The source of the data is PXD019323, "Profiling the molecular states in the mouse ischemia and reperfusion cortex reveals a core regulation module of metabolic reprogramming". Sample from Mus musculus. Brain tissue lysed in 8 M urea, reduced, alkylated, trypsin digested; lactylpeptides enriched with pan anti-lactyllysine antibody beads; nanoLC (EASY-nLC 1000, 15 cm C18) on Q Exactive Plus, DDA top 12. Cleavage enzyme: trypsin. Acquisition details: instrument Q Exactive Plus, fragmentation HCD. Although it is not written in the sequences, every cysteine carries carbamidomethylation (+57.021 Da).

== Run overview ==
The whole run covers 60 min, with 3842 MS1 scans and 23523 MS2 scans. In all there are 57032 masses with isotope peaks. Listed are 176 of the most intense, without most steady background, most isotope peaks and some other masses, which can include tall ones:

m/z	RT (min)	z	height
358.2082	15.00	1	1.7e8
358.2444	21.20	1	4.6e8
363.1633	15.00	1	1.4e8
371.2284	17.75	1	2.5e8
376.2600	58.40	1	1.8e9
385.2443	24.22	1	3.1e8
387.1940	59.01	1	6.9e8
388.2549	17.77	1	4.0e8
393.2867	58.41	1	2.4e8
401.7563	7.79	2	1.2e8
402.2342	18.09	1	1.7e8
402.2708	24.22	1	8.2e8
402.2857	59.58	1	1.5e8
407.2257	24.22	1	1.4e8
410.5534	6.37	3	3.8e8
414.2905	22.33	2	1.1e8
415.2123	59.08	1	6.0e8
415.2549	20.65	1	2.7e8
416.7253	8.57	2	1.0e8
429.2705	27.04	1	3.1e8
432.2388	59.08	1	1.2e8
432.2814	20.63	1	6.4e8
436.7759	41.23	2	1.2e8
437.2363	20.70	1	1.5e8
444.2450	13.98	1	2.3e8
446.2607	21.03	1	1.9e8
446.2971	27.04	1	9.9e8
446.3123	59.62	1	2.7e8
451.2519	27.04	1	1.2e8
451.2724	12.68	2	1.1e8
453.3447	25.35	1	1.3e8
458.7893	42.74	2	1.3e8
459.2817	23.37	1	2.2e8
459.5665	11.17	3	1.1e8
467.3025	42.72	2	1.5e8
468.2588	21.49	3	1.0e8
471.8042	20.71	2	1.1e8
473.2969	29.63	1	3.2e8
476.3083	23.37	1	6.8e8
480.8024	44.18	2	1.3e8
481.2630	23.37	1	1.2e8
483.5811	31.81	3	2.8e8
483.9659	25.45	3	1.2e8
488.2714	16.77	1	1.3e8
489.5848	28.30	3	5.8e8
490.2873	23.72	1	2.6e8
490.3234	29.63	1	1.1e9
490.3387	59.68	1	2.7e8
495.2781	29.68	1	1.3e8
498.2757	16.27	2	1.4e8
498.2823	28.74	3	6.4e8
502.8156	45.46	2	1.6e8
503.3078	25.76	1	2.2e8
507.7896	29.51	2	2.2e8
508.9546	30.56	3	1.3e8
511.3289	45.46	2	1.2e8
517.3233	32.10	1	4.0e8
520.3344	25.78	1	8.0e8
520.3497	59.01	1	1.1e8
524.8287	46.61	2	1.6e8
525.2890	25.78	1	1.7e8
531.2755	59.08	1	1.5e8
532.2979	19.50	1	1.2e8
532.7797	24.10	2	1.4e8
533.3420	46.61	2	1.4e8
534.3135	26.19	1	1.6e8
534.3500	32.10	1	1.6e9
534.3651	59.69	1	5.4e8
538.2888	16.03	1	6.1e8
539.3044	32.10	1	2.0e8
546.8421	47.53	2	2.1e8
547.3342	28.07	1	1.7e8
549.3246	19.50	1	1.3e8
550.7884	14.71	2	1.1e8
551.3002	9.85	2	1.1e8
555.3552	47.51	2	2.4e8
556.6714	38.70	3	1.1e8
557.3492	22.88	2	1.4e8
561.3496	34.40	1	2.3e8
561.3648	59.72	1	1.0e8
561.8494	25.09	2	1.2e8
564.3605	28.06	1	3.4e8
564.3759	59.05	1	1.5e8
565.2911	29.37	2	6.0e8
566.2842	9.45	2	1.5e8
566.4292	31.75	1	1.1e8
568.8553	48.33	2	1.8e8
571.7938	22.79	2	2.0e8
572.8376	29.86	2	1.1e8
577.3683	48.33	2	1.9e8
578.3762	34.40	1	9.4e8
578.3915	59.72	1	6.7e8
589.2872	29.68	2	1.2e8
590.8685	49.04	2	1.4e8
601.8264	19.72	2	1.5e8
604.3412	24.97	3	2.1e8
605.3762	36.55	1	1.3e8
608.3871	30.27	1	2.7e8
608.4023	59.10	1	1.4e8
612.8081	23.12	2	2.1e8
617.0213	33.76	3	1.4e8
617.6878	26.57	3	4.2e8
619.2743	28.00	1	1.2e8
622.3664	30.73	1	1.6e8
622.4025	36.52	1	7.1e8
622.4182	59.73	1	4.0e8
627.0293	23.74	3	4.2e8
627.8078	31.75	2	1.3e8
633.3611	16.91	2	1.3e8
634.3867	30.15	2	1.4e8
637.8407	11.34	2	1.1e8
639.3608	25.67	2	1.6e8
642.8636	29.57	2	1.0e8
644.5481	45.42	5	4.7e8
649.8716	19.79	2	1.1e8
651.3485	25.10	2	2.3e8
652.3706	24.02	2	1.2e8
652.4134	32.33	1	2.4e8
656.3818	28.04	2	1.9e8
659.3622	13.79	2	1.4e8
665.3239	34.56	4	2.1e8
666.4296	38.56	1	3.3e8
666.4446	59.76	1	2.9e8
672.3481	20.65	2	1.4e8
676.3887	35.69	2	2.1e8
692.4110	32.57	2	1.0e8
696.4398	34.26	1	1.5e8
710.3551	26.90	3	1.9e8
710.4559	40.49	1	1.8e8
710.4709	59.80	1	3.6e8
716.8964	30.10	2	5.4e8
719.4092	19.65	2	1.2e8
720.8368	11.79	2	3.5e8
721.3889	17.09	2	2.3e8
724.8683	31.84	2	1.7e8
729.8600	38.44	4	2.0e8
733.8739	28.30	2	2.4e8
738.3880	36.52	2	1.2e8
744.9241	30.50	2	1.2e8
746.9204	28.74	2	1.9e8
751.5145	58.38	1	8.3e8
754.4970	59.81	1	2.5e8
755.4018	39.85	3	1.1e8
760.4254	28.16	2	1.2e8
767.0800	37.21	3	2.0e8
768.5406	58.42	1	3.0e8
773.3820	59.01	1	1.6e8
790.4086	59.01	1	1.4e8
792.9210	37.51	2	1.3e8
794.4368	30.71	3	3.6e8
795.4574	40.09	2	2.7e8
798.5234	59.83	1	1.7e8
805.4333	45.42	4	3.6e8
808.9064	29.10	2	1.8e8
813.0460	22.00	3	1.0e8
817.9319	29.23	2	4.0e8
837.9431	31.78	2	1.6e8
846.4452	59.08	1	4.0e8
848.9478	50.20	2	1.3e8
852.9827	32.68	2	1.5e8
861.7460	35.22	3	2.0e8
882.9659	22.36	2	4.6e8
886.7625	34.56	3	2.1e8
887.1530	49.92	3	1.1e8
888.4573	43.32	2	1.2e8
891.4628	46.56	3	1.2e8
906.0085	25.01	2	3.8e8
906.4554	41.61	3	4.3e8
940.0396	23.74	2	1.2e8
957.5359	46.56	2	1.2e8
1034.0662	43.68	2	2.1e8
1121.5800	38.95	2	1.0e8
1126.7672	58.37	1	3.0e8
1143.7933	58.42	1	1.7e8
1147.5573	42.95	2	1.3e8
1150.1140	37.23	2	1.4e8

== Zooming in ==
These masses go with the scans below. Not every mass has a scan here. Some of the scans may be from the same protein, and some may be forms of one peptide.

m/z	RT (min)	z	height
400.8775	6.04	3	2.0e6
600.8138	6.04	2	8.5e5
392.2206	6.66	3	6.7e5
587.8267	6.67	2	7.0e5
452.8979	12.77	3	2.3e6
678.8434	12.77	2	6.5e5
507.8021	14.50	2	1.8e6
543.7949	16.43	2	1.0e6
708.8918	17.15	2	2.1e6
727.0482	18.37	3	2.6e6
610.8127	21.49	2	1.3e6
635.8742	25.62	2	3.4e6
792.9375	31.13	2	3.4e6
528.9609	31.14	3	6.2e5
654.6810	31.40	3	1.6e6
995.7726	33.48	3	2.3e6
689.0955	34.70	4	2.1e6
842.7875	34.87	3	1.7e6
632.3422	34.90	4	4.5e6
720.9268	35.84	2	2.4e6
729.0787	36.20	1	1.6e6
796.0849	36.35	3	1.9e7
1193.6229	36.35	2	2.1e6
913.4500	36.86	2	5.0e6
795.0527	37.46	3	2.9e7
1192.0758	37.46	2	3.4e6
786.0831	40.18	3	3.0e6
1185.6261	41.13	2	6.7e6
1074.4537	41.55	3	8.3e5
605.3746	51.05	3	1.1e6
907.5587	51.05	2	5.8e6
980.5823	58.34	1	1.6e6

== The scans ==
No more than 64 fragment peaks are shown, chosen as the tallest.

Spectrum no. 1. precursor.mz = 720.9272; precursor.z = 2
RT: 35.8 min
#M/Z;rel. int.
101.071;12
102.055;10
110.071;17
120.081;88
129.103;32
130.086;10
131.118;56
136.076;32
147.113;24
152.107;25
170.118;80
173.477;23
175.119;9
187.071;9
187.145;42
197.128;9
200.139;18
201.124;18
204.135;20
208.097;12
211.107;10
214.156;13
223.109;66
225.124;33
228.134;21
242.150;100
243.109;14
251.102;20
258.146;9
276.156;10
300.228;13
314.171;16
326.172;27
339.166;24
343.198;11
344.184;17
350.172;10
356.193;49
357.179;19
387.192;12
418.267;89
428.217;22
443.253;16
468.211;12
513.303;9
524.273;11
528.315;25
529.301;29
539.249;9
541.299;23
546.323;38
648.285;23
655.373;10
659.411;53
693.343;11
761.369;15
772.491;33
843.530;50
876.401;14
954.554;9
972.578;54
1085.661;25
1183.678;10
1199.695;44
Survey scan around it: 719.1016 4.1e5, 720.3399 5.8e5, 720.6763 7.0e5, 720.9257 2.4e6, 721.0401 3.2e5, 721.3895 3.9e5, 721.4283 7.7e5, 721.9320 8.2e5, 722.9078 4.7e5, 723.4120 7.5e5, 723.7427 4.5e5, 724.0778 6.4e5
Annotation: 147.11 -> y1; 204.14 -> y2; 418.27 -> y3; 546.32 -> y4; 659.41 -> y5; 772.49 -> y6; 843.53 -> y7; 972.58 -> y8; 1085.66 -> y9; 1199.70 -> y10; 242.15 -> b2; 356.19 -> b3; 129.10 -> y1-H2O; 130.09 -> y1-NH3; 528.32 -> y4-H2O; 529.30 -> y4-NH3; 954.55 -> y8-H2O; 655.37 -> y11-H2O^2+; 225.12 -> b2-NH3; 339.17 -> b3-NH3; 214.16 -> a2; 200.14 -> internal NL-CO; 228.13 -> internal NL; 243.11 -> internal QN; 314.17 -> internal LEA; 343.20 -> internal QK(hib); 357.18 -> internal NLE; 428.22 -> internal NLEA; 513.30 -> internal LQK(hib)G; 101.07 -> imm Q; 102.06 -> imm E
Suggested sequence: IQNLEALLQK(hib)GK [highly likely]
Source protein: Early endosome antigen 1 (Eea1, Q8BL66)

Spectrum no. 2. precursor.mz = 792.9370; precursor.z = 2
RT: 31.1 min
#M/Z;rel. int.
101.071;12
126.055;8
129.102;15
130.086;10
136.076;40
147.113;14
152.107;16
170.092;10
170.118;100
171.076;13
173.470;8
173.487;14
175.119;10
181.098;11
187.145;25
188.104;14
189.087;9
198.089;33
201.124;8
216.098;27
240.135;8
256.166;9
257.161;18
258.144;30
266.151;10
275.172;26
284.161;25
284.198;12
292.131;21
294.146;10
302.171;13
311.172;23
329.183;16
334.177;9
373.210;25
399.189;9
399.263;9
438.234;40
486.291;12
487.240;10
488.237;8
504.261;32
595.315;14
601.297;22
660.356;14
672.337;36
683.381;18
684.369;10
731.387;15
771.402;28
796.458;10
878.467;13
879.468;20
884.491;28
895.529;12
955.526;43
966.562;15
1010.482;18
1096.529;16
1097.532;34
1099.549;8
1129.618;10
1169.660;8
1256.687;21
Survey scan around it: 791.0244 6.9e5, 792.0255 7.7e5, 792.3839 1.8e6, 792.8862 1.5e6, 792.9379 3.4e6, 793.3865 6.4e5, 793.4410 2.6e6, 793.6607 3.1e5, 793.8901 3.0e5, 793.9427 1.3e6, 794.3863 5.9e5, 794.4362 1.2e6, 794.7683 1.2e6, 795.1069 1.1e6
Annotation: 147.11 -> y1; 275.17 -> y2; 438.23 -> y3; 601.30 -> y4; 672.34 -> y5; 771.40 -> y6; 884.49 -> y7; 955.53 -> y8; 1169.66 -> y9; 1256.69 -> y10; 216.10 -> b2; 329.18 -> b3; 129.10 -> y1-H2O; 130.09 -> y1-NH3; 257.16 -> y2-H2O; 258.14 -> y2-NH3; 198.09 -> b2-H2O; 311.17 -> b3-H2O; 399.19 -> b4-NH3; 683.38 -> b6-H2O; 796.46 -> b7-H2O; 895.53 -> b8-H2O; 966.56 -> b9-H2O; 1129.62 -> b10-H2O; 101.07 -> a1; 188.10 -> a2; 201.12 -> internal SI; 284.16 -> internal SK(hib)-H2O; 284.20 -> internal ALV; 292.13 -> internal YQ; 302.17 -> internal SK(hib); 334.18 -> internal VAY; 373.21 -> internal SK(hib)A; 399.26 -> internal K(hib)AL; 486.29 -> internal ISK(hib)A; 136.08 -> imm Y
Suggested sequence: QSISK(hib)ALVAYYQK [highly likely]
Source protein: Small ribosomal subunit protein uS9 (Rps16, P14131)

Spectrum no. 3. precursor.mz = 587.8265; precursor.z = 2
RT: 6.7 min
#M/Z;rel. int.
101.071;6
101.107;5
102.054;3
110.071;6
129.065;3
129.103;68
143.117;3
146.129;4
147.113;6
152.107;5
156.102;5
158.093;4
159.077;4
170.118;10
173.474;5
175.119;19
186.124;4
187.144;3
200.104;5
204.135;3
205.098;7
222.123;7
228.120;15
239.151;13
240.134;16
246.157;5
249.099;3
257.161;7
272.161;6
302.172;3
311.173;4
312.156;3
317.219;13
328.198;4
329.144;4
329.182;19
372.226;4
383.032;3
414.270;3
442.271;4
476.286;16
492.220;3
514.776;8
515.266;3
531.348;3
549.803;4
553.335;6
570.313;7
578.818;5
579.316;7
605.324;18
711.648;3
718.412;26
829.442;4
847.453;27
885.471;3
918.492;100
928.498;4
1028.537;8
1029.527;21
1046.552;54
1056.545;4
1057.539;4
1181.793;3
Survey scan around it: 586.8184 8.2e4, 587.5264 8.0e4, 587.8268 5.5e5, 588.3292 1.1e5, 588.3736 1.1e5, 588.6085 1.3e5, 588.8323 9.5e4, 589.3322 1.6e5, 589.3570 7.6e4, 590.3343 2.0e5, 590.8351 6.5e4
Annotation: 175.12 -> y1; 476.29 -> y3; 605.32 -> y4; 718.41 -> y5; 847.45 -> y6; 918.49 -> y7; 1046.55 -> y8; 257.16 -> b2; 328.20 -> b3; 158.09 -> y1-NH3; 372.23 -> y2-NH3; 829.44 -> y6-H2O; 1028.54 -> y8-H2O; 1029.53 -> y8-NH3; 514.78 -> y8-H2O^2+; 515.27 -> y8-NH3^2+; 239.15 -> b2-H2O; 240.13 -> b2-NH3; 311.17 -> b3-NH3; 101.11 -> a1; 578.82 -> prec-H2O^2+; 579.32 -> prec-NH3^2+; 200.10 -> internal QA; 302.17 -> internal SK(hib); 329.14 -> internal QAE; 101.07 -> imm Q; 102.05 -> imm E
Suggested sequence: KQAEIESK(hib)R [highly likely]
Source protein: Paralemmin-1 (Palm, Q9Z0P4)

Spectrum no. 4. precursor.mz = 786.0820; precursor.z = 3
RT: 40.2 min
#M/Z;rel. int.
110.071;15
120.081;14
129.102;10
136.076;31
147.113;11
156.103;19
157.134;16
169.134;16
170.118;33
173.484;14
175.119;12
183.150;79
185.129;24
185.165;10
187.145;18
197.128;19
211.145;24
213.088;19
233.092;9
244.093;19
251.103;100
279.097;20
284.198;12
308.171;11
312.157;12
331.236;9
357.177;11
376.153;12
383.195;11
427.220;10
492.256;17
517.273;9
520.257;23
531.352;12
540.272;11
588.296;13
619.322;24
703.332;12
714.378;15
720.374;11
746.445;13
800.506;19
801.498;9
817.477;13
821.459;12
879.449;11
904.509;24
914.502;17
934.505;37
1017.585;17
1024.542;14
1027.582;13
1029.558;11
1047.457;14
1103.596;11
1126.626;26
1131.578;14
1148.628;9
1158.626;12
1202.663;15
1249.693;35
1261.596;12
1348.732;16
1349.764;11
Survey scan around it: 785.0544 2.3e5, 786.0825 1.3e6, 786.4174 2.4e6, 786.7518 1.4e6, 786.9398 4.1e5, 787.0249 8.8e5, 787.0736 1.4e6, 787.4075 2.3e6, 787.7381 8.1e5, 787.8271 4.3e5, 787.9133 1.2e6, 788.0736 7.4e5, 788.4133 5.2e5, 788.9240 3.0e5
Annotation: 147.11 -> y1; 331.24 -> y3; 531.35 -> y4; 746.45 -> y6; 817.48 -> y7; 904.51 -> y8; 1017.59 -> y9; 1148.63 -> y10; 1249.69 -> y11; 1348.73 -> y12; 934.51 -> y17^2+; 279.10 -> b2; 376.15 -> b3; 129.10 -> y1-H2O; 251.10 -> a2; 308.17 -> internal VAH; 312.16 -> internal PDV; 383.20 -> internal PDVA; 619.32 -> internal PDVAHV; 110.07 -> imm H; 136.08 -> imm Y
Suggested sequence: DYPLPDVAHVTMLSASQK(lac)ALK [highly likely]
Source protein: Cytochrome c oxidase subunit 4 isoform 1, mitochondrial (Cox4i1, P19783)

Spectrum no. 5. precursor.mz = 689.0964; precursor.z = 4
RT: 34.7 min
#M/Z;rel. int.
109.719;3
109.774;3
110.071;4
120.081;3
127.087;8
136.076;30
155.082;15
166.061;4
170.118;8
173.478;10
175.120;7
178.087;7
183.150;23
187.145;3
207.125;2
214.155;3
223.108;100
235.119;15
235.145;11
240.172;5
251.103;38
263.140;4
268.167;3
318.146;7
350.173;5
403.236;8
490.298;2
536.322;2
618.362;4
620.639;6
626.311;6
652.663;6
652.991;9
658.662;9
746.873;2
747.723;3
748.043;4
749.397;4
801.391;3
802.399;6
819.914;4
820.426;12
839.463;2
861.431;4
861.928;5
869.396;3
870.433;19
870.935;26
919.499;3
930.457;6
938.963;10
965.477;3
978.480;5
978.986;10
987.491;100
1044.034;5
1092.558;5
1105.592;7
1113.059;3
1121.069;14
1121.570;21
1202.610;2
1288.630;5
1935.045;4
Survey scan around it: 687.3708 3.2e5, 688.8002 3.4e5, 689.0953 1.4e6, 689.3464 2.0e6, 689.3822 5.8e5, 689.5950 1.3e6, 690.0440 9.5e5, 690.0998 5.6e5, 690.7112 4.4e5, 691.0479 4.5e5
Annotation: 175.12 -> y1; 490.30 -> y3; 618.36 -> y4; 749.40 -> y5; 919.50 -> y7; 1105.59 -> y8; 819.91 -> y12^2+; 870.43 -> y13^2+; 938.96 -> y14^2+; 626.31 -> y14^3+; 987.49 -> y15^2+; 658.66 -> y15^3+; 1044.03 -> y16^2+; 1092.56 -> y17^2+; 1121.07 -> y18^2+; 747.72 -> y18^3+; 1202.61 -> y19^2+; 251.10 -> b2; 350.17 -> b3; 861.43 -> y13-H2O^2+; 861.93 -> y13-NH3^2+; 930.46 -> y14-NH3^2+; 978.48 -> y15-H2O^2+; 978.99 -> y15-NH3^2+; 223.11 -> a2; 127.09 -> internal GP-CO; 155.08 -> internal GP; 207.13 -> internal PH-CO; 235.12 -> internal PH; 235.15 -> internal YV-CO; 263.14 -> internal YV; 268.17 -> internal GPI; 318.15 -> internal YGP; 110.07 -> imm H; 120.08 -> imm F; 136.08 -> imm Y; 870.94 -> y13^2+ M+1; 1121.57 -> y18^2+ M+1
Suggested sequence: SYVYGPIPHTFDRDWVAMQTK(hib)R [highly likely]
Source protein: Cytochrome c oxidase subunit 4 isoform 1, mitochondrial (Cox4i1, P19783)

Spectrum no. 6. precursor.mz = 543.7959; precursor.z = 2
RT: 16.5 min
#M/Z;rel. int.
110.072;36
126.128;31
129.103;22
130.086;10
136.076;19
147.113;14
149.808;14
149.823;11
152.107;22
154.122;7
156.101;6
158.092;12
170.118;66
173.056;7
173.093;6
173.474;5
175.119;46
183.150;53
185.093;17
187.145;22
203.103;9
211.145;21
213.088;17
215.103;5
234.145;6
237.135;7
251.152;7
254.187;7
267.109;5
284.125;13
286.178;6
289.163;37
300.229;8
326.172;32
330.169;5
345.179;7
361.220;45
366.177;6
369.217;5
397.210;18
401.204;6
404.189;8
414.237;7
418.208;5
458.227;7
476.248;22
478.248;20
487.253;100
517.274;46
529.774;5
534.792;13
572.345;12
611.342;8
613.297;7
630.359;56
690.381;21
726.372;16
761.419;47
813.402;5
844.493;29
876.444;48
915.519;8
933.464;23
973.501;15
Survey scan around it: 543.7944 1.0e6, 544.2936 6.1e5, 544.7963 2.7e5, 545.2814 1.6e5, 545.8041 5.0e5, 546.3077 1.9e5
Annotation: 147.11 -> y1; 476.25 -> y4; 690.38 -> y5; 761.42 -> y6; 876.44 -> y7; 973.50 -> y8; 487.25 -> y8^2+; 211.15 -> b2; 326.17 -> b3; 397.21 -> b4; 611.34 -> b5; 129.10 -> y1-H2O; 130.09 -> y1-NH3; 345.18 -> y3-NH3; 478.25 -> y8-H2O^2+; 183.15 -> a2; 369.22 -> a4; 534.79 -> prec-H2O^2+; 284.13 -> internal PDA; 401.20 -> internal DAK(hib)
Suggested sequence: IPDAK(hib)NNTK [more likely than not]

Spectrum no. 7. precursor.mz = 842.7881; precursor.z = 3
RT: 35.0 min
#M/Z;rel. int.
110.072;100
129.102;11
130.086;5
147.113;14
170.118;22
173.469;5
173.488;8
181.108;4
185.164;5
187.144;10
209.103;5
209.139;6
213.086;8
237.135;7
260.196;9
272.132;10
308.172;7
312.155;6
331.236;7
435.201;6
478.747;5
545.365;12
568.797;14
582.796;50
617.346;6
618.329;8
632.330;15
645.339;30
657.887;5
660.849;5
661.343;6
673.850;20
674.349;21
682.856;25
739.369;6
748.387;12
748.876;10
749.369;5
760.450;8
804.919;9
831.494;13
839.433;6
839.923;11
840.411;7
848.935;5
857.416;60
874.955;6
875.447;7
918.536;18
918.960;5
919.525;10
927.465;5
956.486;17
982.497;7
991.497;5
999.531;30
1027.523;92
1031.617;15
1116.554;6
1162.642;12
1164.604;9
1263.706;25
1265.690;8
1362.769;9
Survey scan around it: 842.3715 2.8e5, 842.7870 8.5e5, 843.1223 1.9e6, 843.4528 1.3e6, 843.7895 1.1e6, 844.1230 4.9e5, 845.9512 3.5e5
Annotation: 147.11 -> y1; 260.20 -> y2; 331.24 -> y3; 545.37 -> y4; 760.45 -> y6; 831.49 -> y7; 918.54 -> y8; 1031.62 -> y9; 1162.64 -> y10; 1263.71 -> y11; 1362.77 -> y12; 272.13 -> b2; 435.20 -> b3; 645.34 -> b5; 857.42 -> b7; 956.49 -> b8; 478.75 -> b8^2+; 1027.52 -> b9; 582.80 -> b10^2+; 632.33 -> b11^2+; 682.86 -> b12^2+; 804.92 -> b14^2+; 927.47 -> b17^2+; 991.50 -> b18^2+; 129.10 -> y1-H2O; 130.09 -> y1-NH3; 673.85 -> b12-H2O^2+; 674.35 -> b12-NH3^2+; 739.37 -> b13-H2O^2+; 839.43 -> b15-H2O^2+; 839.92 -> b15-NH3^2+; 874.96 -> b16-H2O^2+; 875.45 -> b16-NH3^2+; 918.96 -> b17-NH3^2+; 982.50 -> b18-H2O^2+; 617.35 -> a5; 999.53 -> a9; 181.11 -> internal AH-CO; 209.10 -> internal AH; 209.14 -> internal HV-CO; 213.09 -> internal PD; 237.14 -> internal HV; 308.17 -> internal VAH; 312.16 -> internal PDV; 110.07 -> imm H
Suggested sequence: RDYPLPDVAHVTMLSASQK(hib)ALK [highly likely]
Source protein: Cytochrome c oxidase subunit 4 isoform 1, mitochondrial (Cox4i1, P19783)

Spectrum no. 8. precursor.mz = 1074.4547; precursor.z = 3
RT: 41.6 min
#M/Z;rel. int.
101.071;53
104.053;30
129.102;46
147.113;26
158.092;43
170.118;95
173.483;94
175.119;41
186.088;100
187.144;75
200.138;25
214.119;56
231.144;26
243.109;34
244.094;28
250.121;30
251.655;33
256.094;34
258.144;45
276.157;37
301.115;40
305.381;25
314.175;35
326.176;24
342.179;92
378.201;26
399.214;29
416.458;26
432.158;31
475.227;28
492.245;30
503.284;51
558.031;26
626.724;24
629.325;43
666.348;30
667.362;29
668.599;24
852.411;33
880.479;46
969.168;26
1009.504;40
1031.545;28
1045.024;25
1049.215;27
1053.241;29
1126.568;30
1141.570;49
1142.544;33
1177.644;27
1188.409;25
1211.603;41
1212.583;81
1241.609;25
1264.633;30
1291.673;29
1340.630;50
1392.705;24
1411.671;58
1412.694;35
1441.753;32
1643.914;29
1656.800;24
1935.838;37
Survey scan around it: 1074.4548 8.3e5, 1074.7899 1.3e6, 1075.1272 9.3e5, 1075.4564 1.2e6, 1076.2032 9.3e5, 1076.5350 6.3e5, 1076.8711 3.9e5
Annotation: 147.11 -> y1; 276.16 -> y2; 503.28 -> y4; 666.35 -> y5; 880.48 -> y6; 1211.60 -> y9; 186.09 -> b2; 301.12 -> b3; 432.16 -> b4; 129.10 -> y1-H2O; 258.14 -> y2-H2O; 158.09 -> a2; 475.23 -> internal MEK(hib); 492.25 -> internal K(hib)YN; 101.07 -> imm Q; 104.05 -> imm M
Suggested sequence: NADMSEDMQQDAVDCATQAMEK(hib)YNIEK [about even]
Source protein: Dynein light chain 2, cytoplasmic (Dynll2, Q9D0M5), if the peptide is right

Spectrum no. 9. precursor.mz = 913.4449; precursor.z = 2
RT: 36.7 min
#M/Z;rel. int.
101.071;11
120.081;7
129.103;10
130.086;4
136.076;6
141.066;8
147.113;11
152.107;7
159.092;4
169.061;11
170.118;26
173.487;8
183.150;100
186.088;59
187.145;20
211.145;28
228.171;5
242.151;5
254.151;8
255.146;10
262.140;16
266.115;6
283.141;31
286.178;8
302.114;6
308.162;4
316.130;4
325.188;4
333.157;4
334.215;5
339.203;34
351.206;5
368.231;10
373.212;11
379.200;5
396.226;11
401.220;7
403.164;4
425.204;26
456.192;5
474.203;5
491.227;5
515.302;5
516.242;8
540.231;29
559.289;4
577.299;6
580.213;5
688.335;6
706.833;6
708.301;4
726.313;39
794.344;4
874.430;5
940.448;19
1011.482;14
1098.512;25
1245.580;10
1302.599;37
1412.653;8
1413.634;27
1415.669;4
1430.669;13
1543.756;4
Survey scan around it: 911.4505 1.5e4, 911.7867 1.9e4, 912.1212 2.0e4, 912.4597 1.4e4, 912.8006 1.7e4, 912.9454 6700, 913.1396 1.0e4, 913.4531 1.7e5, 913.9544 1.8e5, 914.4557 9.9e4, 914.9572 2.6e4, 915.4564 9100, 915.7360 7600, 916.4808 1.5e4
Annotation: 147.11 -> y1; 262.14 -> y2; 425.20 -> y3; 540.23 -> y4; 726.31 -> y5; 940.45 -> y6; 1011.48 -> y7; 1098.51 -> y8; 1245.58 -> y9; 1302.60 -> y10; 1430.67 -> y11; 1543.76 -> y12; 186.09 -> b2; 283.14 -> b3; 396.23 -> b4; 129.10 -> y1-H2O; 130.09 -> y1-NH3; 708.30 -> y5-H2O; 1412.65 -> y11-H2O; 1413.63 -> y11-NH3; 706.83 -> y11-H2O^2+; 169.06 -> b2-NH3; 266.12 -> b3-NH3; 379.20 -> b4-NH3; 255.15 -> a3; 368.23 -> a4; 183.15 -> internal PI-CO; 211.15 -> internal PI; 242.15 -> internal IQ; 286.18 -> internal AK(hib); 302.11 -> internal WD; 325.19 -> internal NPI; 333.16 -> internal QGF; 339.20 -> internal PIQ; 373.21 -> internal SAK(hib); 401.22 -> internal K(hib)W; 559.29 -> internal SAK(hib)W; 101.07 -> imm Q; 120.08 -> imm F; 136.08 -> imm Y; 159.09 -> imm W
Suggested sequence: ANPIQGFSAK(hib)WDYDK [highly likely]
Source protein: Cytochrome c oxidase subunit 4 isoform 1, mitochondrial (Cox4i1, P19783)

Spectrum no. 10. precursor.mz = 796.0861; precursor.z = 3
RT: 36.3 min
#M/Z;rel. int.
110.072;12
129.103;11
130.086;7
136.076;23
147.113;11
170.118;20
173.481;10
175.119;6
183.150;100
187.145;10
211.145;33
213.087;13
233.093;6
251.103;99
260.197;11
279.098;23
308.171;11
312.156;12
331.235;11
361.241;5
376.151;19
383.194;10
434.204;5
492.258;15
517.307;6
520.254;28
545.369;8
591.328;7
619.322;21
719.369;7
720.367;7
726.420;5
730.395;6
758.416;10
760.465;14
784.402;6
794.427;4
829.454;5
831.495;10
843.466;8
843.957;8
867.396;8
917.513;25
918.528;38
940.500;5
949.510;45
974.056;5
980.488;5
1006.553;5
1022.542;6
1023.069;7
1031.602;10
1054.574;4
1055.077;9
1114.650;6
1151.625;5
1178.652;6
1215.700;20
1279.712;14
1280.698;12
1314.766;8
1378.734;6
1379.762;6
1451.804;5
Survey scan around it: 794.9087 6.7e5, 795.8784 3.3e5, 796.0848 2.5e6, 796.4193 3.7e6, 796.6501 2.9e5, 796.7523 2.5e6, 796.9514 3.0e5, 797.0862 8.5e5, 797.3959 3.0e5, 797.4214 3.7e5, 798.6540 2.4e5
Compared with scan 7, the neutral mass is about 140.11 Da lighter. Shared peaks include scan 7's y1, y2, y3, y4, y6, y7, y8 and y9.
Annotation: 147.11 -> y1; 260.20 -> y2; 331.24 -> y3; 545.37 -> y4; 760.47 -> y6; 831.50 -> y7; 918.53 -> y8; 1031.60 -> y9; 1178.65 -> y10; 758.42 -> y13^2+; 843.47 -> y15^2+; 949.51 -> y17^2+; 1054.57 -> y19^2+; 279.10 -> b2; 376.15 -> b3; 129.10 -> y1-H2O; 130.09 -> y1-NH3; 1114.65 -> y10-CH4SO; 1215.70 -> y11-CH4SO; 1314.77 -> y12-CH4SO; 726.42 -> y13-CH4SO^2+; 917.51 -> y17-CH4SO^2+; 940.50 -> y17-H2O^2+; 251.10 -> a2; 183.15 -> internal PL-CO; 211.15 -> internal PL; 213.09 -> internal PD; 308.17 -> internal VAH; 312.16 -> internal PDV; 383.19 -> internal PDVA; 520.25 -> internal PDVAH; 619.32 -> internal PDVAHV; 110.07 -> imm H; 136.08 -> imm Y; 1055.08 -> y19^2+ M+1
Suggested sequence: DYPLPDVAHVTM(ox)LSASQK(hib)ALK [highly likely]
Source protein: Cytochrome c oxidase subunit 4 isoform 1, mitochondrial (Cox4i1, P19783)

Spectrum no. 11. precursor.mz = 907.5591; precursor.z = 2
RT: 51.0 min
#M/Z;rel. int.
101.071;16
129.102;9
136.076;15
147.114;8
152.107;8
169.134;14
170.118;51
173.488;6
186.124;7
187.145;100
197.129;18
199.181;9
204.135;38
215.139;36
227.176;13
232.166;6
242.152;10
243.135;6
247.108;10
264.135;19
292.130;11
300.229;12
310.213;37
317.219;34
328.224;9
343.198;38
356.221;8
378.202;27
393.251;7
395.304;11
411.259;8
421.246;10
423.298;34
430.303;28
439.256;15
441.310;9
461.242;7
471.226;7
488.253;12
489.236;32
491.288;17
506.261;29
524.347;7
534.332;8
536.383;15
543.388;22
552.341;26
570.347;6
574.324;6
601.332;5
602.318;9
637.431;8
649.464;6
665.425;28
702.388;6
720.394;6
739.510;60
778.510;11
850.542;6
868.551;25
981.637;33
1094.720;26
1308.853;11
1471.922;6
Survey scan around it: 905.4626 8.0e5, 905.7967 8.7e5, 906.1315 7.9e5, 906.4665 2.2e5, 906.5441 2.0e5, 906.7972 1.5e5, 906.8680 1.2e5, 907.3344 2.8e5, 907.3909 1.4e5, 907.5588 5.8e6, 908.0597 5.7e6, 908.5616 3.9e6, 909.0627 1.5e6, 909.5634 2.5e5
Annotation: 147.11 -> y1; 204.14 -> y2; 317.22 -> y3; 430.30 -> y4; 543.39 -> y5; 739.51 -> y7; 868.55 -> y8; 981.64 -> y9; 1094.72 -> y10; 1308.85 -> y11; 1471.92 -> y12; 215.14 -> b2; 343.20 -> b3; 506.26 -> b4; 720.39 -> b5; 129.10 -> y1-H2O; 186.12 -> y2-H2O; 850.54 -> y8-H2O; 197.13 -> b2-H2O; 488.25 -> b4-H2O; 489.24 -> b4-NH3; 702.39 -> b5-H2O; 187.15 -> a2; 199.18 -> internal LL-CO; 227.18 -> internal LL; 242.15 -> internal LQ; 243.14 -> internal LE; 264.14 -> internal QY-CO; 292.13 -> internal QY; 300.23 -> internal K(hib)L-CO; 310.21 -> internal PVL; 328.22 -> internal K(hib)L; 356.22 -> internal LLE; 378.20 -> internal YK(hib); 423.30 -> internal PVLL; 439.26 -> internal LEPV; 441.31 -> internal K(hib)LL; 491.29 -> internal YK(hib)L; 536.38 -> internal PVLLL; 570.35 -> internal K(hib)LLE; 101.07 -> imm Q; 136.08 -> imm Y
Suggested sequence: TLQYK(hib)LLEPVLLLGK [highly likely]
Source protein: Small ribosomal subunit protein uS9 (Rps16, P14131)

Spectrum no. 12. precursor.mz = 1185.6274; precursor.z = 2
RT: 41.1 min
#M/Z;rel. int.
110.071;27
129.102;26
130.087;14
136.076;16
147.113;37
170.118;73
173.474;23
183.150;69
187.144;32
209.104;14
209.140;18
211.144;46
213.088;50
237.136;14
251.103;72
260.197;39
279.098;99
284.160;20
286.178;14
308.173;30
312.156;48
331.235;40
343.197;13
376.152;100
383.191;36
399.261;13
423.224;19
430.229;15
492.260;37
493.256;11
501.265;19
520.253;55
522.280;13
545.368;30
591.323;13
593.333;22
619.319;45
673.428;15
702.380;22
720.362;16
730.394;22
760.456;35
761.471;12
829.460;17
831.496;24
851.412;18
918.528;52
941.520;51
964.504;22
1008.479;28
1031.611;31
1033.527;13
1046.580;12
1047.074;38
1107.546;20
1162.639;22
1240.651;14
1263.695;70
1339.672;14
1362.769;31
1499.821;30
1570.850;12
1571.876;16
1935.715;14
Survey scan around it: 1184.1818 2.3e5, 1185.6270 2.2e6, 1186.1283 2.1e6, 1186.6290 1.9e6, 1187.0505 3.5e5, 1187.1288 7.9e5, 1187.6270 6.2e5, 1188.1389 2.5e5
Against scan 10, this peptide measures about 16.00 Da lighter. Shared peaks include that scan's y1, y2, y3, y4, y6, y7, y8 and y9. Shifted by that mass, divided by the ion's charge: scan 10's y10 to 1162.64, y17^2+ to 941.52, y19^2+ to 1046.58.
Annotation: 147.11 -> y1; 260.20 -> y2; 331.24 -> y3; 545.37 -> y4; 673.43 -> y5; 760.46 -> y6; 831.50 -> y7; 918.53 -> y8; 1031.61 -> y9; 1162.64 -> y10; 1263.70 -> y11; 1362.77 -> y12; 1499.82 -> y13; 1570.85 -> y14; 941.52 -> y17^2+; 1046.58 -> y19^2+; 279.10 -> b2; 376.15 -> b3; 1008.48 -> b9; 1107.55 -> b10; 129.10 -> y1-H2O; 130.09 -> y1-NH3; 251.10 -> a2; 183.15 -> internal PL-CO; 209.10 -> internal AH; 209.14 -> internal HV-CO; 211.14 -> internal PL; 213.09 -> internal PD; 237.14 -> internal HV; 286.18 -> internal K(hib)A; 308.17 -> internal VAH; 312.16 -> internal PDV; 343.20 -> internal QK(hib); 383.19 -> internal PDVA; 399.26 -> internal K(hib)AL; 423.22 -> internal PLPD; 430.23 -> internal SQK(hib); 501.27 -> internal ASQK(hib); 520.25 -> internal PDVAH; 593.33 -> internal PLPDVA; 619.32 -> internal PDVAHV; 110.07 -> imm H; 136.08 -> imm Y
Suggested sequence: DYPLPDVAHVTMLSASQK(hib)ALK [highly likely]
Source protein: Cytochrome c oxidase subunit 4 isoform 1, mitochondrial (Cox4i1, P19783)

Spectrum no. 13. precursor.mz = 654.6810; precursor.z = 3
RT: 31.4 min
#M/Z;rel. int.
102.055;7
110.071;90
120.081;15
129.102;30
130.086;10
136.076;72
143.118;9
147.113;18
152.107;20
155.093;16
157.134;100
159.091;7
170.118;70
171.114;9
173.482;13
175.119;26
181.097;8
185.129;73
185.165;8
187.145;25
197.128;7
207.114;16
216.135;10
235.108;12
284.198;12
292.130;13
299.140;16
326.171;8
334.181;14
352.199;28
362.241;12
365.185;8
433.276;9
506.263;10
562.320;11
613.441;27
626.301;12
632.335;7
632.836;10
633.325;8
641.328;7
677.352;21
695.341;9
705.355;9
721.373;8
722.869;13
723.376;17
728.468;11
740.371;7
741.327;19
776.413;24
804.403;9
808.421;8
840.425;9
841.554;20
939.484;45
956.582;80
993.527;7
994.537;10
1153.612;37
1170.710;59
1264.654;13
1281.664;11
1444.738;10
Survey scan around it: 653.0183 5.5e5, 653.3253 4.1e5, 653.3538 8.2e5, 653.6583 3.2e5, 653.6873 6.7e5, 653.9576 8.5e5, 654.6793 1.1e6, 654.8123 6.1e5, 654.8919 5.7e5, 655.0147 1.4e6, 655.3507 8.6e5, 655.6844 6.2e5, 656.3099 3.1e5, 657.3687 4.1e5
Annotation: 147.11 -> y1; 362.24 -> y3; 433.28 -> y4; 562.32 -> y5; 677.35 -> y6; 776.41 -> y7; 939.48 -> y8; 1153.61 -> y9; 1281.66 -> y10; 641.33 -> y10^2+; 1444.74 -> y11; 722.87 -> y11^2+; 804.40 -> y12^2+; 185.13 -> b2; 284.20 -> b3; 129.10 -> y1-H2O; 130.09 -> y1-NH3; 1264.65 -> y10-NH3; 632.34 -> y10-H2O^2+; 632.84 -> y10-NH3^2+; 157.13 -> a2; 506.26 -> internal YQK(hib); 102.06 -> imm E; 136.08 -> imm Y; 723.38 -> y11^2+ M+1
Suggested sequence: ALVAYYQK(hib)YVDEASKK [highly likely]
Source protein: Small ribosomal subunit protein uS9 (Rps16, P14131)

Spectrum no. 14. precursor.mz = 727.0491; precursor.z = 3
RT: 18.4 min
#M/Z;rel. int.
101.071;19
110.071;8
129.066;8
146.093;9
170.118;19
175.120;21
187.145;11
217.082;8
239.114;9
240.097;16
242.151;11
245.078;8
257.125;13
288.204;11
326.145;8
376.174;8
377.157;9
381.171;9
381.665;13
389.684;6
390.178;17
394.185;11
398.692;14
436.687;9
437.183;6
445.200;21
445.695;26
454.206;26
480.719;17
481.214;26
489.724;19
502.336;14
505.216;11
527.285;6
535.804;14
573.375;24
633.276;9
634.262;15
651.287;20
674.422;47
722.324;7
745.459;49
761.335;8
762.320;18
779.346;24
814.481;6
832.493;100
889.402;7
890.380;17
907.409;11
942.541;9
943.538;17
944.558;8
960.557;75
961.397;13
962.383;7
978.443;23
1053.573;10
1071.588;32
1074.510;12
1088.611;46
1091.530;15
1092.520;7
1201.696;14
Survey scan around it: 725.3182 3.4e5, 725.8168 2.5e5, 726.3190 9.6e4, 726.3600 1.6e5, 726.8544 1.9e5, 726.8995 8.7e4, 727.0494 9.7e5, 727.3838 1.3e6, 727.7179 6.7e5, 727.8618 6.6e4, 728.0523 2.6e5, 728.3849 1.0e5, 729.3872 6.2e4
Annotation: 175.12 -> y1; 288.20 -> y2; 502.34 -> y3; 573.38 -> y4; 674.42 -> y5; 745.46 -> y6; 832.49 -> y7; 960.56 -> y8; 1088.61 -> y9; 1201.70 -> y10; 257.13 -> b2; 394.19 -> b3; 651.29 -> b5; 326.15 -> b5^2+; 779.35 -> b6; 390.18 -> b6^2+; 907.41 -> b7; 454.21 -> b7^2+; 978.44 -> b8; 489.72 -> b8^2+; 1091.53 -> b9; 814.48 -> y7-H2O; 942.54 -> y8-H2O; 1071.59 -> y9-NH3; 535.80 -> y9-H2O^2+; 239.11 -> b2-H2O; 240.10 -> b2-NH3; 376.17 -> b3-H2O; 377.16 -> b3-NH3; 505.22 -> b4-NH3; 633.28 -> b5-H2O; 634.26 -> b5-NH3; 761.34 -> b6-H2O; 762.32 -> b6-NH3; 381.17 -> b6-H2O^2+; 381.67 -> b6-NH3^2+; 889.40 -> b7-H2O; 890.38 -> b7-NH3; 445.20 -> b7-H2O^2+; 445.70 -> b7-NH3^2+; 480.72 -> b8-H2O^2+; 481.21 -> b8-NH3^2+; 1074.51 -> b9-NH3; 101.07 -> a1; 242.15 -> internal LQ; 110.07 -> imm H
Suggested sequence: QQHQEQQALQQSATAK(hib)LR [highly likely]
Source protein: Early endosome antigen 1 (Eea1, Q8BL66)

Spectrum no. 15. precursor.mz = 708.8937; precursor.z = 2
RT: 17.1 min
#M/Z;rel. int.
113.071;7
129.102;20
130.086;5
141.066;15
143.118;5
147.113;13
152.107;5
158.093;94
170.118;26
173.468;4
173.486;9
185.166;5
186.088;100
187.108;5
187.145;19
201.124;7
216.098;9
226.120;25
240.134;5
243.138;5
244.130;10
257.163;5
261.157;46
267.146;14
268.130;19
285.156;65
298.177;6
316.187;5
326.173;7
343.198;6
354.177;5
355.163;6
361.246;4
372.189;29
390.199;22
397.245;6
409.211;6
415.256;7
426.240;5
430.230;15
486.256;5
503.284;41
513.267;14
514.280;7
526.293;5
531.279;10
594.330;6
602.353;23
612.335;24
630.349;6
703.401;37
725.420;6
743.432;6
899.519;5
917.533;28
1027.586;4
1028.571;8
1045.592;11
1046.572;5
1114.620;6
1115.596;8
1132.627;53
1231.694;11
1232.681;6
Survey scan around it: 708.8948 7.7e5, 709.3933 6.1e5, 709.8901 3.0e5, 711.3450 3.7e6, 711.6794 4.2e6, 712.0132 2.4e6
Annotation: 147.11 -> y1; 261.16 -> y2; 390.20 -> y3; 503.28 -> y4; 602.35 -> y5; 703.40 -> y6; 917.53 -> y7; 1045.59 -> y8; 1132.63 -> y9; 1231.69 -> y10; 186.09 -> b2; 285.16 -> b3; 372.19 -> b4; 1027.59 -> b9; 129.10 -> y1-H2O; 130.09 -> y1-NH3; 244.13 -> y2-NH3; 486.26 -> y4-NH3; 343.20 -> y6-H2O^2+; 899.52 -> y7-H2O; 1028.57 -> y8-NH3; 1114.62 -> y9-H2O; 1115.60 -> y9-NH3; 267.15 -> b3-H2O; 268.13 -> b3-NH3; 354.18 -> b4-H2O; 355.16 -> b4-NH3; 158.09 -> a2; 257.16 -> a3; 187.11 -> internal VS; 201.12 -> internal TV; 216.10 -> internal SQ; 298.18 -> internal K(hib)T-H2O; 316.19 -> internal K(hib)T; 397.25 -> internal K(hib)TV-H2O; 415.26 -> internal K(hib)TV; 430.23 -> internal SQK(hib); 531.28 -> internal SQK(hib)T
Suggested sequence: NAVSQK(hib)TVLENK [highly likely]
Source protein: Early endosome antigen 1 (Eea1, Q8BL66)

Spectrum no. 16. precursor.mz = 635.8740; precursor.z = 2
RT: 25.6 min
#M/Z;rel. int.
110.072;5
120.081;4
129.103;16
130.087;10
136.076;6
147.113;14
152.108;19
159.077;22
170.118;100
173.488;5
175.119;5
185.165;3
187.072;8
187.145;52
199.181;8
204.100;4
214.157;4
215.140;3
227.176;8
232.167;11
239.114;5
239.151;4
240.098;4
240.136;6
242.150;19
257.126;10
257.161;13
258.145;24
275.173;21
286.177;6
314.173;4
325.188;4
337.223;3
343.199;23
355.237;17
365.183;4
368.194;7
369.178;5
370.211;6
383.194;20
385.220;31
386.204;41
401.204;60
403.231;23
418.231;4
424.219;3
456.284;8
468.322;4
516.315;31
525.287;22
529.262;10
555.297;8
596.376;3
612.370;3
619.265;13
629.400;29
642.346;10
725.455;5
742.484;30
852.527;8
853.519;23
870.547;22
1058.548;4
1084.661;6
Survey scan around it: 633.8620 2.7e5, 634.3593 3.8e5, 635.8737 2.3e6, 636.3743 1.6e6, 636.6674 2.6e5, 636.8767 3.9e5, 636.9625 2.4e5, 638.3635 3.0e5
Annotation: 147.11 -> y1; 275.17 -> y2; 403.23 -> y3; 516.32 -> y4; 629.40 -> y5; 742.48 -> y6; 870.55 -> y7; 187.07 -> b2; 401.20 -> b3; 529.26 -> b4; 642.35 -> b5; 129.10 -> y1-H2O; 130.09 -> y1-NH3; 257.16 -> y2-H2O; 258.15 -> y2-NH3; 385.22 -> y3-H2O; 386.20 -> y3-NH3; 612.37 -> y5-NH3; 725.46 -> y6-NH3; 853.52 -> y7-NH3; 383.19 -> b3-H2O; 159.08 -> a2; 199.18 -> internal LL-CO; 214.16 -> internal QL-CO; 227.18 -> internal LL; 242.15 -> internal QL; 257.13 -> internal QQ; 286.18 -> internal AK(hib); 343.20 -> internal K(hib)Q; 355.24 -> internal QLL; 370.21 -> internal IQQ; 456.28 -> internal K(hib)QL; 468.32 -> internal QLLI
Suggested sequence: DAK(hib)QLLIQQK [highly likely]
Source protein: Early endosome antigen 1 (Eea1, Q8BL66)

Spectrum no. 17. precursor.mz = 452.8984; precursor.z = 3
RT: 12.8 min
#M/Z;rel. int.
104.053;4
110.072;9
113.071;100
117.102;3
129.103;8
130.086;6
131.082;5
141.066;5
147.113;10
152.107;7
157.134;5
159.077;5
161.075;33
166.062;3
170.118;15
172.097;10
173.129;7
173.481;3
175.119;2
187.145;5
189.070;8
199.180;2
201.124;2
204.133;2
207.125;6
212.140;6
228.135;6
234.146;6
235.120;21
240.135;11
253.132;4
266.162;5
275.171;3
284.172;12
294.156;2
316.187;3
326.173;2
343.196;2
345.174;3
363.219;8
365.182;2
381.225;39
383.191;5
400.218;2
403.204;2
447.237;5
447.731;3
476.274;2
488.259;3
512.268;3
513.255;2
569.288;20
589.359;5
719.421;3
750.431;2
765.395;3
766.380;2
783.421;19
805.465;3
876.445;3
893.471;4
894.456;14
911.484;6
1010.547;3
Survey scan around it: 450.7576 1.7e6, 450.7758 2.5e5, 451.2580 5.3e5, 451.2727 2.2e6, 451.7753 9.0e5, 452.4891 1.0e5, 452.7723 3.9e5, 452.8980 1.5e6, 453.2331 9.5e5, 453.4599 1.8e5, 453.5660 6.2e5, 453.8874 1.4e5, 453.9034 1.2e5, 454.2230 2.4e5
Annotation: 147.11 -> y1; 284.17 -> y2; 381.23 -> y3; 512.27 -> y4; 569.29 -> y5; 783.42 -> y6; 911.48 -> y7; 1010.55 -> y8; 189.07 -> b2; 129.10 -> y1-H2O; 130.09 -> y1-NH3; 266.16 -> y2-H2O; 894.46 -> y7-NH3; 447.73 -> y7-NH3^2+; 161.08 -> a2; 400.22 -> internal QK(hib)G; 403.20 -> internal K(hib)GM; 104.05 -> imm M; 110.07 -> imm H
Suggested sequence: GMGTVQK(hib)GMPHK [highly likely]
Source protein: Large ribosomal subunit protein eL21 (Rpl21, O09167)

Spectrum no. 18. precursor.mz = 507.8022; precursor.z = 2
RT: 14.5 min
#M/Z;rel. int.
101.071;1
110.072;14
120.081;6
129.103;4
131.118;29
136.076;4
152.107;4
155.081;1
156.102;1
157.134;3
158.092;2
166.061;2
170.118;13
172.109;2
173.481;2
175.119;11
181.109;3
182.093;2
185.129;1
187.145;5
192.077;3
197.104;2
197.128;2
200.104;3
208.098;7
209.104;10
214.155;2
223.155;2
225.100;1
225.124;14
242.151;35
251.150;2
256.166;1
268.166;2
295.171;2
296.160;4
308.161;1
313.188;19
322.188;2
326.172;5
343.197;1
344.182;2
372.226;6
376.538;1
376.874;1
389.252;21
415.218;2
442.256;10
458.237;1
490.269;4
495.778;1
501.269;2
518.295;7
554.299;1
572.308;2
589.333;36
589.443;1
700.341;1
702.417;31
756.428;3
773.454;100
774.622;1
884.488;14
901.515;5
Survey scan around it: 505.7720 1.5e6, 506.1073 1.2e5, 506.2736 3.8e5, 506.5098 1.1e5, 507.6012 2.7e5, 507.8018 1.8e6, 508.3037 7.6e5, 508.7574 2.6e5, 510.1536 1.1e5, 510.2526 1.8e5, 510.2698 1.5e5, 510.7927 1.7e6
Annotation: 175.12 -> y1; 389.25 -> y2; 518.30 -> y3; 589.33 -> y4; 295.17 -> y4^2+; 702.42 -> y5; 773.45 -> y6; 901.52 -> y7; 242.15 -> b2; 313.19 -> b3; 158.09 -> y1-NH3; 372.23 -> y2-NH3; 501.27 -> y3-NH3; 572.31 -> y4-NH3; 343.20 -> y5-NH3^2+; 756.43 -> y6-NH3; 884.49 -> y7-NH3; 442.26 -> y7-H2O^2+; 225.12 -> b2-NH3; 296.16 -> b3-NH3; 214.16 -> a2; 157.13 -> internal AI-CO; 172.11 -> internal QA-CO; 185.13 -> internal AI; 200.10 -> internal QA; 256.17 -> internal AIA; 326.17 -> internal EK(hib)-H2O; 344.18 -> internal EK(hib); 415.22 -> internal AEK(hib); 101.07 -> imm Q
Suggested sequence: LQAIAEK(hib)R [highly likely]
Source protein: Paralemmin-1 (Palm, Q9Z0P4) (or a close relative)

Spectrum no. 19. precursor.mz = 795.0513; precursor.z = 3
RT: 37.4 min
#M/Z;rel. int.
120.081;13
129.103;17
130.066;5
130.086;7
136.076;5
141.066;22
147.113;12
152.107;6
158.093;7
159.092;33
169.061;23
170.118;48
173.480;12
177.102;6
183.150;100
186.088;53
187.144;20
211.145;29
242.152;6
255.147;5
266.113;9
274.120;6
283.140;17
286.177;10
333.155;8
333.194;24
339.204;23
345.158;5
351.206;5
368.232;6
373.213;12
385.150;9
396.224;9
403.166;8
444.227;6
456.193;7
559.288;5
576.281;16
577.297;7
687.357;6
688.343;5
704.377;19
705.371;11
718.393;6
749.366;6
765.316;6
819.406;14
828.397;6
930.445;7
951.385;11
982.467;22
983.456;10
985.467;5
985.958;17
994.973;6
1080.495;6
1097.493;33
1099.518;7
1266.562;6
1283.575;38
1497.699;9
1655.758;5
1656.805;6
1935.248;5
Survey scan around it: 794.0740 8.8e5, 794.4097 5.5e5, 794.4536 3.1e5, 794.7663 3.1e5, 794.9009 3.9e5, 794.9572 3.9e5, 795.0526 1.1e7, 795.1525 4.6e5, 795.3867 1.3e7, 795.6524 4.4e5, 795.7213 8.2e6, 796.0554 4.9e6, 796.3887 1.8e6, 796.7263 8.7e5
Relative to scan 9, this peptide measures about 557.26 Da heavier. The peaks in common include scan 9's b2, b3, b4 and y1. Shifted by that mass: scan 9's y2 to 819.41 (y6 here), y3 to 982.47 (y7 here), y4 to 1097.49 (y8 here), y5 to 1283.58 (y9 here), y6 to 1497.70 (y10 here).
Annotation: 147.11 -> y1; 333.19 -> y2; 576.28 -> y4; 704.38 -> y5; 819.41 -> y6; 982.47 -> y7; 1097.49 -> y8; 1283.58 -> y9; 1497.70 -> y10; 749.37 -> y10^2+; 1655.76 -> y12; 828.40 -> y12^2+; 930.45 -> y14^2+; 1099.52 -> y17^2+; 186.09 -> b2; 283.14 -> b3; 396.22 -> b4; 129.10 -> y1-H2O; 130.09 -> y1-NH3; 444.23 -> y3-H2O; 687.36 -> y5-NH3; 1266.56 -> y9-NH3; 985.47 -> y15-H2O^2+; 985.96 -> y15-NH3^2+; 169.06 -> b2-NH3; 266.11 -> b3-NH3; 158.09 -> a2; 255.15 -> a3; 368.23 -> a4; 183.15 -> internal PI-CO; 211.15 -> internal PI; 242.15 -> internal IQ; 286.18 -> internal AK(hib); 333.16 -> internal QGF; 339.20 -> internal PIQ; 559.29 -> internal SAK(hib)W; 120.08 -> imm F; 136.08 -> imm Y; 159.09 -> imm W
Suggested sequence: ANPIQGFSAK(hib)WDYDKNEWK [highly likely]
Source protein: Cytochrome c oxidase subunit 4 isoform 1, mitochondrial (Cox4i1, P19783)

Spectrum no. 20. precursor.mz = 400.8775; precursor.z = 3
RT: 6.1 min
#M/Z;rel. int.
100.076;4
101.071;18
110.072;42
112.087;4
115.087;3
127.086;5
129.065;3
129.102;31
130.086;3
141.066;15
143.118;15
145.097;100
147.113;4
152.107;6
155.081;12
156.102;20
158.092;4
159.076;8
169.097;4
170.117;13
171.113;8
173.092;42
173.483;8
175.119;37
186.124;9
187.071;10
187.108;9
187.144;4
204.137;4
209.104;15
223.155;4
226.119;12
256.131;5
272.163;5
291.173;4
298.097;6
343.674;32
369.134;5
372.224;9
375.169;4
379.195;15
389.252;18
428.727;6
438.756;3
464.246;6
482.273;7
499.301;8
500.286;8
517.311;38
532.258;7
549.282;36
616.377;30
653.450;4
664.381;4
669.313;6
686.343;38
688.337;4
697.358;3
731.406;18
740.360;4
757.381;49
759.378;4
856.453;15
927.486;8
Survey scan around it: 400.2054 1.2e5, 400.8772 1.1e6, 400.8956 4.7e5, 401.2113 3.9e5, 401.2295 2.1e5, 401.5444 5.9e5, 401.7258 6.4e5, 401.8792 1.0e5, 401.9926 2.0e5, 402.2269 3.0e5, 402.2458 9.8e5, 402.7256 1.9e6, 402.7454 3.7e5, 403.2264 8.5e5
Annotation: 175.12 -> y1; 389.25 -> y2; 549.28 -> y3; 686.34 -> y4; 343.67 -> y4^2+; 757.38 -> y5; 379.20 -> y5^2+; 856.45 -> y6; 428.73 -> y6^2+; 927.49 -> y7; 464.25 -> y7^2+; 173.09 -> b2; 158.09 -> y1-NH3; 372.22 -> y2-NH3; 532.26 -> y3-NH3; 669.31 -> y4-NH3; 740.36 -> y5-NH3; 155.08 -> b2-H2O; 256.13 -> b3-H2O; 145.10 -> a2; 143.12 -> internal AV-CO; 171.11 -> internal AV; 209.10 -> internal AH; 272.16 -> internal TAV; 298.10 -> internal HC; 369.13 -> internal AHC; 375.17 -> internal CK(hib); 110.07 -> imm H; 112.09 -> imm R-NH3
Suggested sequence: TATAVAHCK(hib)R [highly likely]
Source protein: Small ribosomal subunit protein uS9 (Rps16, P14131)

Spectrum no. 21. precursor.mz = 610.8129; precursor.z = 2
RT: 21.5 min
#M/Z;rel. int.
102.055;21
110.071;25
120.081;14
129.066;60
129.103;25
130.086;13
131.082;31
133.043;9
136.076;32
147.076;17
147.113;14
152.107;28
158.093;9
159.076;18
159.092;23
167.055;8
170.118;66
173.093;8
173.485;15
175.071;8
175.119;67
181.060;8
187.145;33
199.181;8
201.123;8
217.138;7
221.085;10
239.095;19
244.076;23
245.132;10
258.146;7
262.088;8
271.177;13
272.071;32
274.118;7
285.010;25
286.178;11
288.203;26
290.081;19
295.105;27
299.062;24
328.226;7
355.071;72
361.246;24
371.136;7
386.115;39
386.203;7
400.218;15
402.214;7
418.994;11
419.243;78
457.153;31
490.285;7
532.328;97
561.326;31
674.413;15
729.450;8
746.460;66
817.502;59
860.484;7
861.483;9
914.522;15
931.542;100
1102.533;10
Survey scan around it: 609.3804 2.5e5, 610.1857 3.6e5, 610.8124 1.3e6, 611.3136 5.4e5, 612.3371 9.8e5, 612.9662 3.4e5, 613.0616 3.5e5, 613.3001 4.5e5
Annotation: 175.12 -> y1; 288.20 -> y2; 419.24 -> y3; 532.33 -> y4; 746.46 -> y5; 817.50 -> y6; 931.54 -> y7; 290.08 -> b2; 158.09 -> y1-NH3; 271.18 -> y2-NH3; 402.21 -> y3-NH3; 914.52 -> y7-NH3; 272.07 -> b2-H2O; 386.12 -> b3-H2O; 457.15 -> b4-H2O; 102.06 -> a1; 262.09 -> a2; 217.14 -> internal IM-CO; 245.13 -> internal IM; 286.18 -> internal AK(hib); 328.23 -> internal K(hib)I; 400.22 -> internal NAK(hib); 133.04 -> imm C(cam)
Suggested sequence: ECNAK(hib)IMIR [highly likely]
Source protein: Splicing factor 1 (Sf1, Q64213)

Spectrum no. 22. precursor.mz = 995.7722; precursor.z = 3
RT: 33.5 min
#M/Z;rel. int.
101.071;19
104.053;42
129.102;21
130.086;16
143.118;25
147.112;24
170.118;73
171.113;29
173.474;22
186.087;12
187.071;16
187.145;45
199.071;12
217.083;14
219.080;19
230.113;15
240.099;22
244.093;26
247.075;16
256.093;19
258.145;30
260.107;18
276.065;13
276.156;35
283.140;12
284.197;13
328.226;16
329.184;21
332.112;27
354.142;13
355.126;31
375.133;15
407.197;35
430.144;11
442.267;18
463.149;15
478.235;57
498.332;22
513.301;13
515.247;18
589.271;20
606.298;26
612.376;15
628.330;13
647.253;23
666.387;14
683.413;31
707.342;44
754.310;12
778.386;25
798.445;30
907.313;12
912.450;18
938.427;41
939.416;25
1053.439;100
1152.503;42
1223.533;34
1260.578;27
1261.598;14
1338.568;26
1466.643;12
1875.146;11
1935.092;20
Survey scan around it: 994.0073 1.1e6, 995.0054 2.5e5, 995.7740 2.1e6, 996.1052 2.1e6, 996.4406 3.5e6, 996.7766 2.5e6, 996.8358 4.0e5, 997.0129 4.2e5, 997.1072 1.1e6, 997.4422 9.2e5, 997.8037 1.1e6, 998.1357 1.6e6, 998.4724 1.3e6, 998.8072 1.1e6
Annotation: 147.11 -> y1; 276.16 -> y2; 407.20 -> y3; 478.24 -> y4; 606.30 -> y5; 707.34 -> y6; 778.39 -> y7; 1053.44 -> y9; 1152.50 -> y10; 1223.53 -> y11; 1338.57 -> y12; 1466.64 -> y13; 171.11 -> b2; 284.20 -> b3; 498.33 -> b4; 612.38 -> b5; 683.41 -> b6; 798.45 -> b7; 1260.58 -> b11; 129.10 -> y1-H2O; 130.09 -> y1-NH3; 258.15 -> y2-H2O; 589.27 -> y5-NH3; 666.39 -> b6-NH3; 912.45 -> b8-NH3; 143.12 -> a2; 186.09 -> internal NA; 187.07 -> internal AD; 199.07 -> internal SE-H2O; 217.08 -> internal SE; 219.08 -> internal MS; 230.11 -> internal TQ; 244.09 -> internal QD; 247.08 -> internal DM; 260.11 -> internal MQ; 276.07 -> internal DC; 328.23 -> internal IK(hib); 329.18 -> internal K(hib)N; 332.11 -> internal SED; 375.13 -> internal DMQ; 442.27 -> internal IK(hib)N; 463.15 -> internal DMSE; 513.30 -> internal IK(hib)NA; 515.25 -> internal K(hib)NAD; 101.07 -> imm Q; 104.05 -> imm M
Suggested sequence: AVIK(hib)NADMSEDMQQDAVDCATQAMEK [highly likely]
Source protein: Dynein light chain 2, cytoplasmic (Dynll2, Q9D0M5)

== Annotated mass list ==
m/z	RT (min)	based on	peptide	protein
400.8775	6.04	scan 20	TATAVAHCK(hib)R	Rps16
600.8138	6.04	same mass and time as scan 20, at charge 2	TATAVAHCK(hib)R	Rps16
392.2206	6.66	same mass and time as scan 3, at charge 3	KQAEIESK(hib)R	Palm
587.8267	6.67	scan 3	KQAEIESK(hib)R	Palm
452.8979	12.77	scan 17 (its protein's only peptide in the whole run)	GMGTVQK(hib)GMPHK	Rpl21 (rests on one peptide)
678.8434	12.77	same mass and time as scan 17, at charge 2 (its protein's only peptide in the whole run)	GMGTVQK(hib)GMPHK	Rpl21 (rests on one peptide)
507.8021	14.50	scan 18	LQAIAEK(hib)R	Palm (or a close relative)
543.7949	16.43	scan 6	IPDAK(hib)NNTK (uncertain)	-
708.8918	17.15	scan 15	NAVSQK(hib)TVLENK	Eea1
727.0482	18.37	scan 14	QQHQEQQALQQSATAK(hib)LR	Eea1
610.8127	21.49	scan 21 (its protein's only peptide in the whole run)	ECNAK(hib)IMIR	Sf1 (rests on one peptide)
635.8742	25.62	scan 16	DAK(hib)QLLIQQK	Eea1
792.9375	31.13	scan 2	QSISK(hib)ALVAYYQK	Rps16
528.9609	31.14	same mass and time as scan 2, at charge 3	QSISK(hib)ALVAYYQK	Rps16
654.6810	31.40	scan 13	ALVAYYQK(hib)YVDEASKK	Rps16
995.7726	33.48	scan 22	AVIK(hib)NADMSEDMQQDAVDCATQAMEK	Dynll2
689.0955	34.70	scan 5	SYVYGPIPHTFDRDWVAMQTK(hib)R	Cox4i1
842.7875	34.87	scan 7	RDYPLPDVAHVTMLSASQK(hib)ALK	Cox4i1
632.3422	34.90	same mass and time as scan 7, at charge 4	RDYPLPDVAHVTMLSASQK(hib)ALK	Cox4i1
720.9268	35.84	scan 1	IQNLEALLQK(hib)GK	Eea1
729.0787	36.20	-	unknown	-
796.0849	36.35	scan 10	DYPLPDVAHVTM(ox)LSASQK(hib)ALK	Cox4i1
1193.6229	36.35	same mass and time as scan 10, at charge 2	DYPLPDVAHVTM(ox)LSASQK(hib)ALK	Cox4i1
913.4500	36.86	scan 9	ANPIQGFSAK(hib)WDYDK	Cox4i1
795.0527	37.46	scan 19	ANPIQGFSAK(hib)WDYDKNEWK	Cox4i1
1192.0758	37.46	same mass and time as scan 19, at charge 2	ANPIQGFSAK(hib)WDYDKNEWK	Cox4i1
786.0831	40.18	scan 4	DYPLPDVAHVTMLSASQK(lac)ALK	Cox4i1
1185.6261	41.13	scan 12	DYPLPDVAHVTMLSASQK(hib)ALK	Cox4i1
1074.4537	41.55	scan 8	NADMSEDMQQDAVDCATQAMEK(hib)YNIEK (only a guess)	Dynll2, if the peptide is right
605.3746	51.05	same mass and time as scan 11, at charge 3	TLQYK(hib)LLEPVLLLGK	Rps16
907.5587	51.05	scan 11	TLQYK(hib)LLEPVLLLGK	Rps16
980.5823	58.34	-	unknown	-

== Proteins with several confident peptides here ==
- Scans 1, 14, 15 and 16: 4 peptides of Early endosome antigen 1 (Eea1, Q8BL66). These scans cover residues 488-505, 525-536, 984-995 and 1163-1172 of its 1411 residues.
- Scans 2, 11, 13 and 20: 4 peptides of Small ribosomal subunit protein uS9 (Rps16, P14131). These scans cover residues 18-27, 46-60 and 86-106 of its 146 residues.
- Scans 3 and 18: 2 peptides of Paralemmin-1 (Palm, Q9Z0P4). These scans cover residues 15-22 and 24-32 of its 383 residues. 1 of the peptides could also come from a close relative.
- Scans 4, 5, 7, 9, 10, 12 and 19: 5 peptides of Cytochrome c oxidase subunit 4 isoform 1, mitochondrial (Cox4i1, P19783). These scans cover residues 42-63, 123-144 and 150-168 of its 169 residues.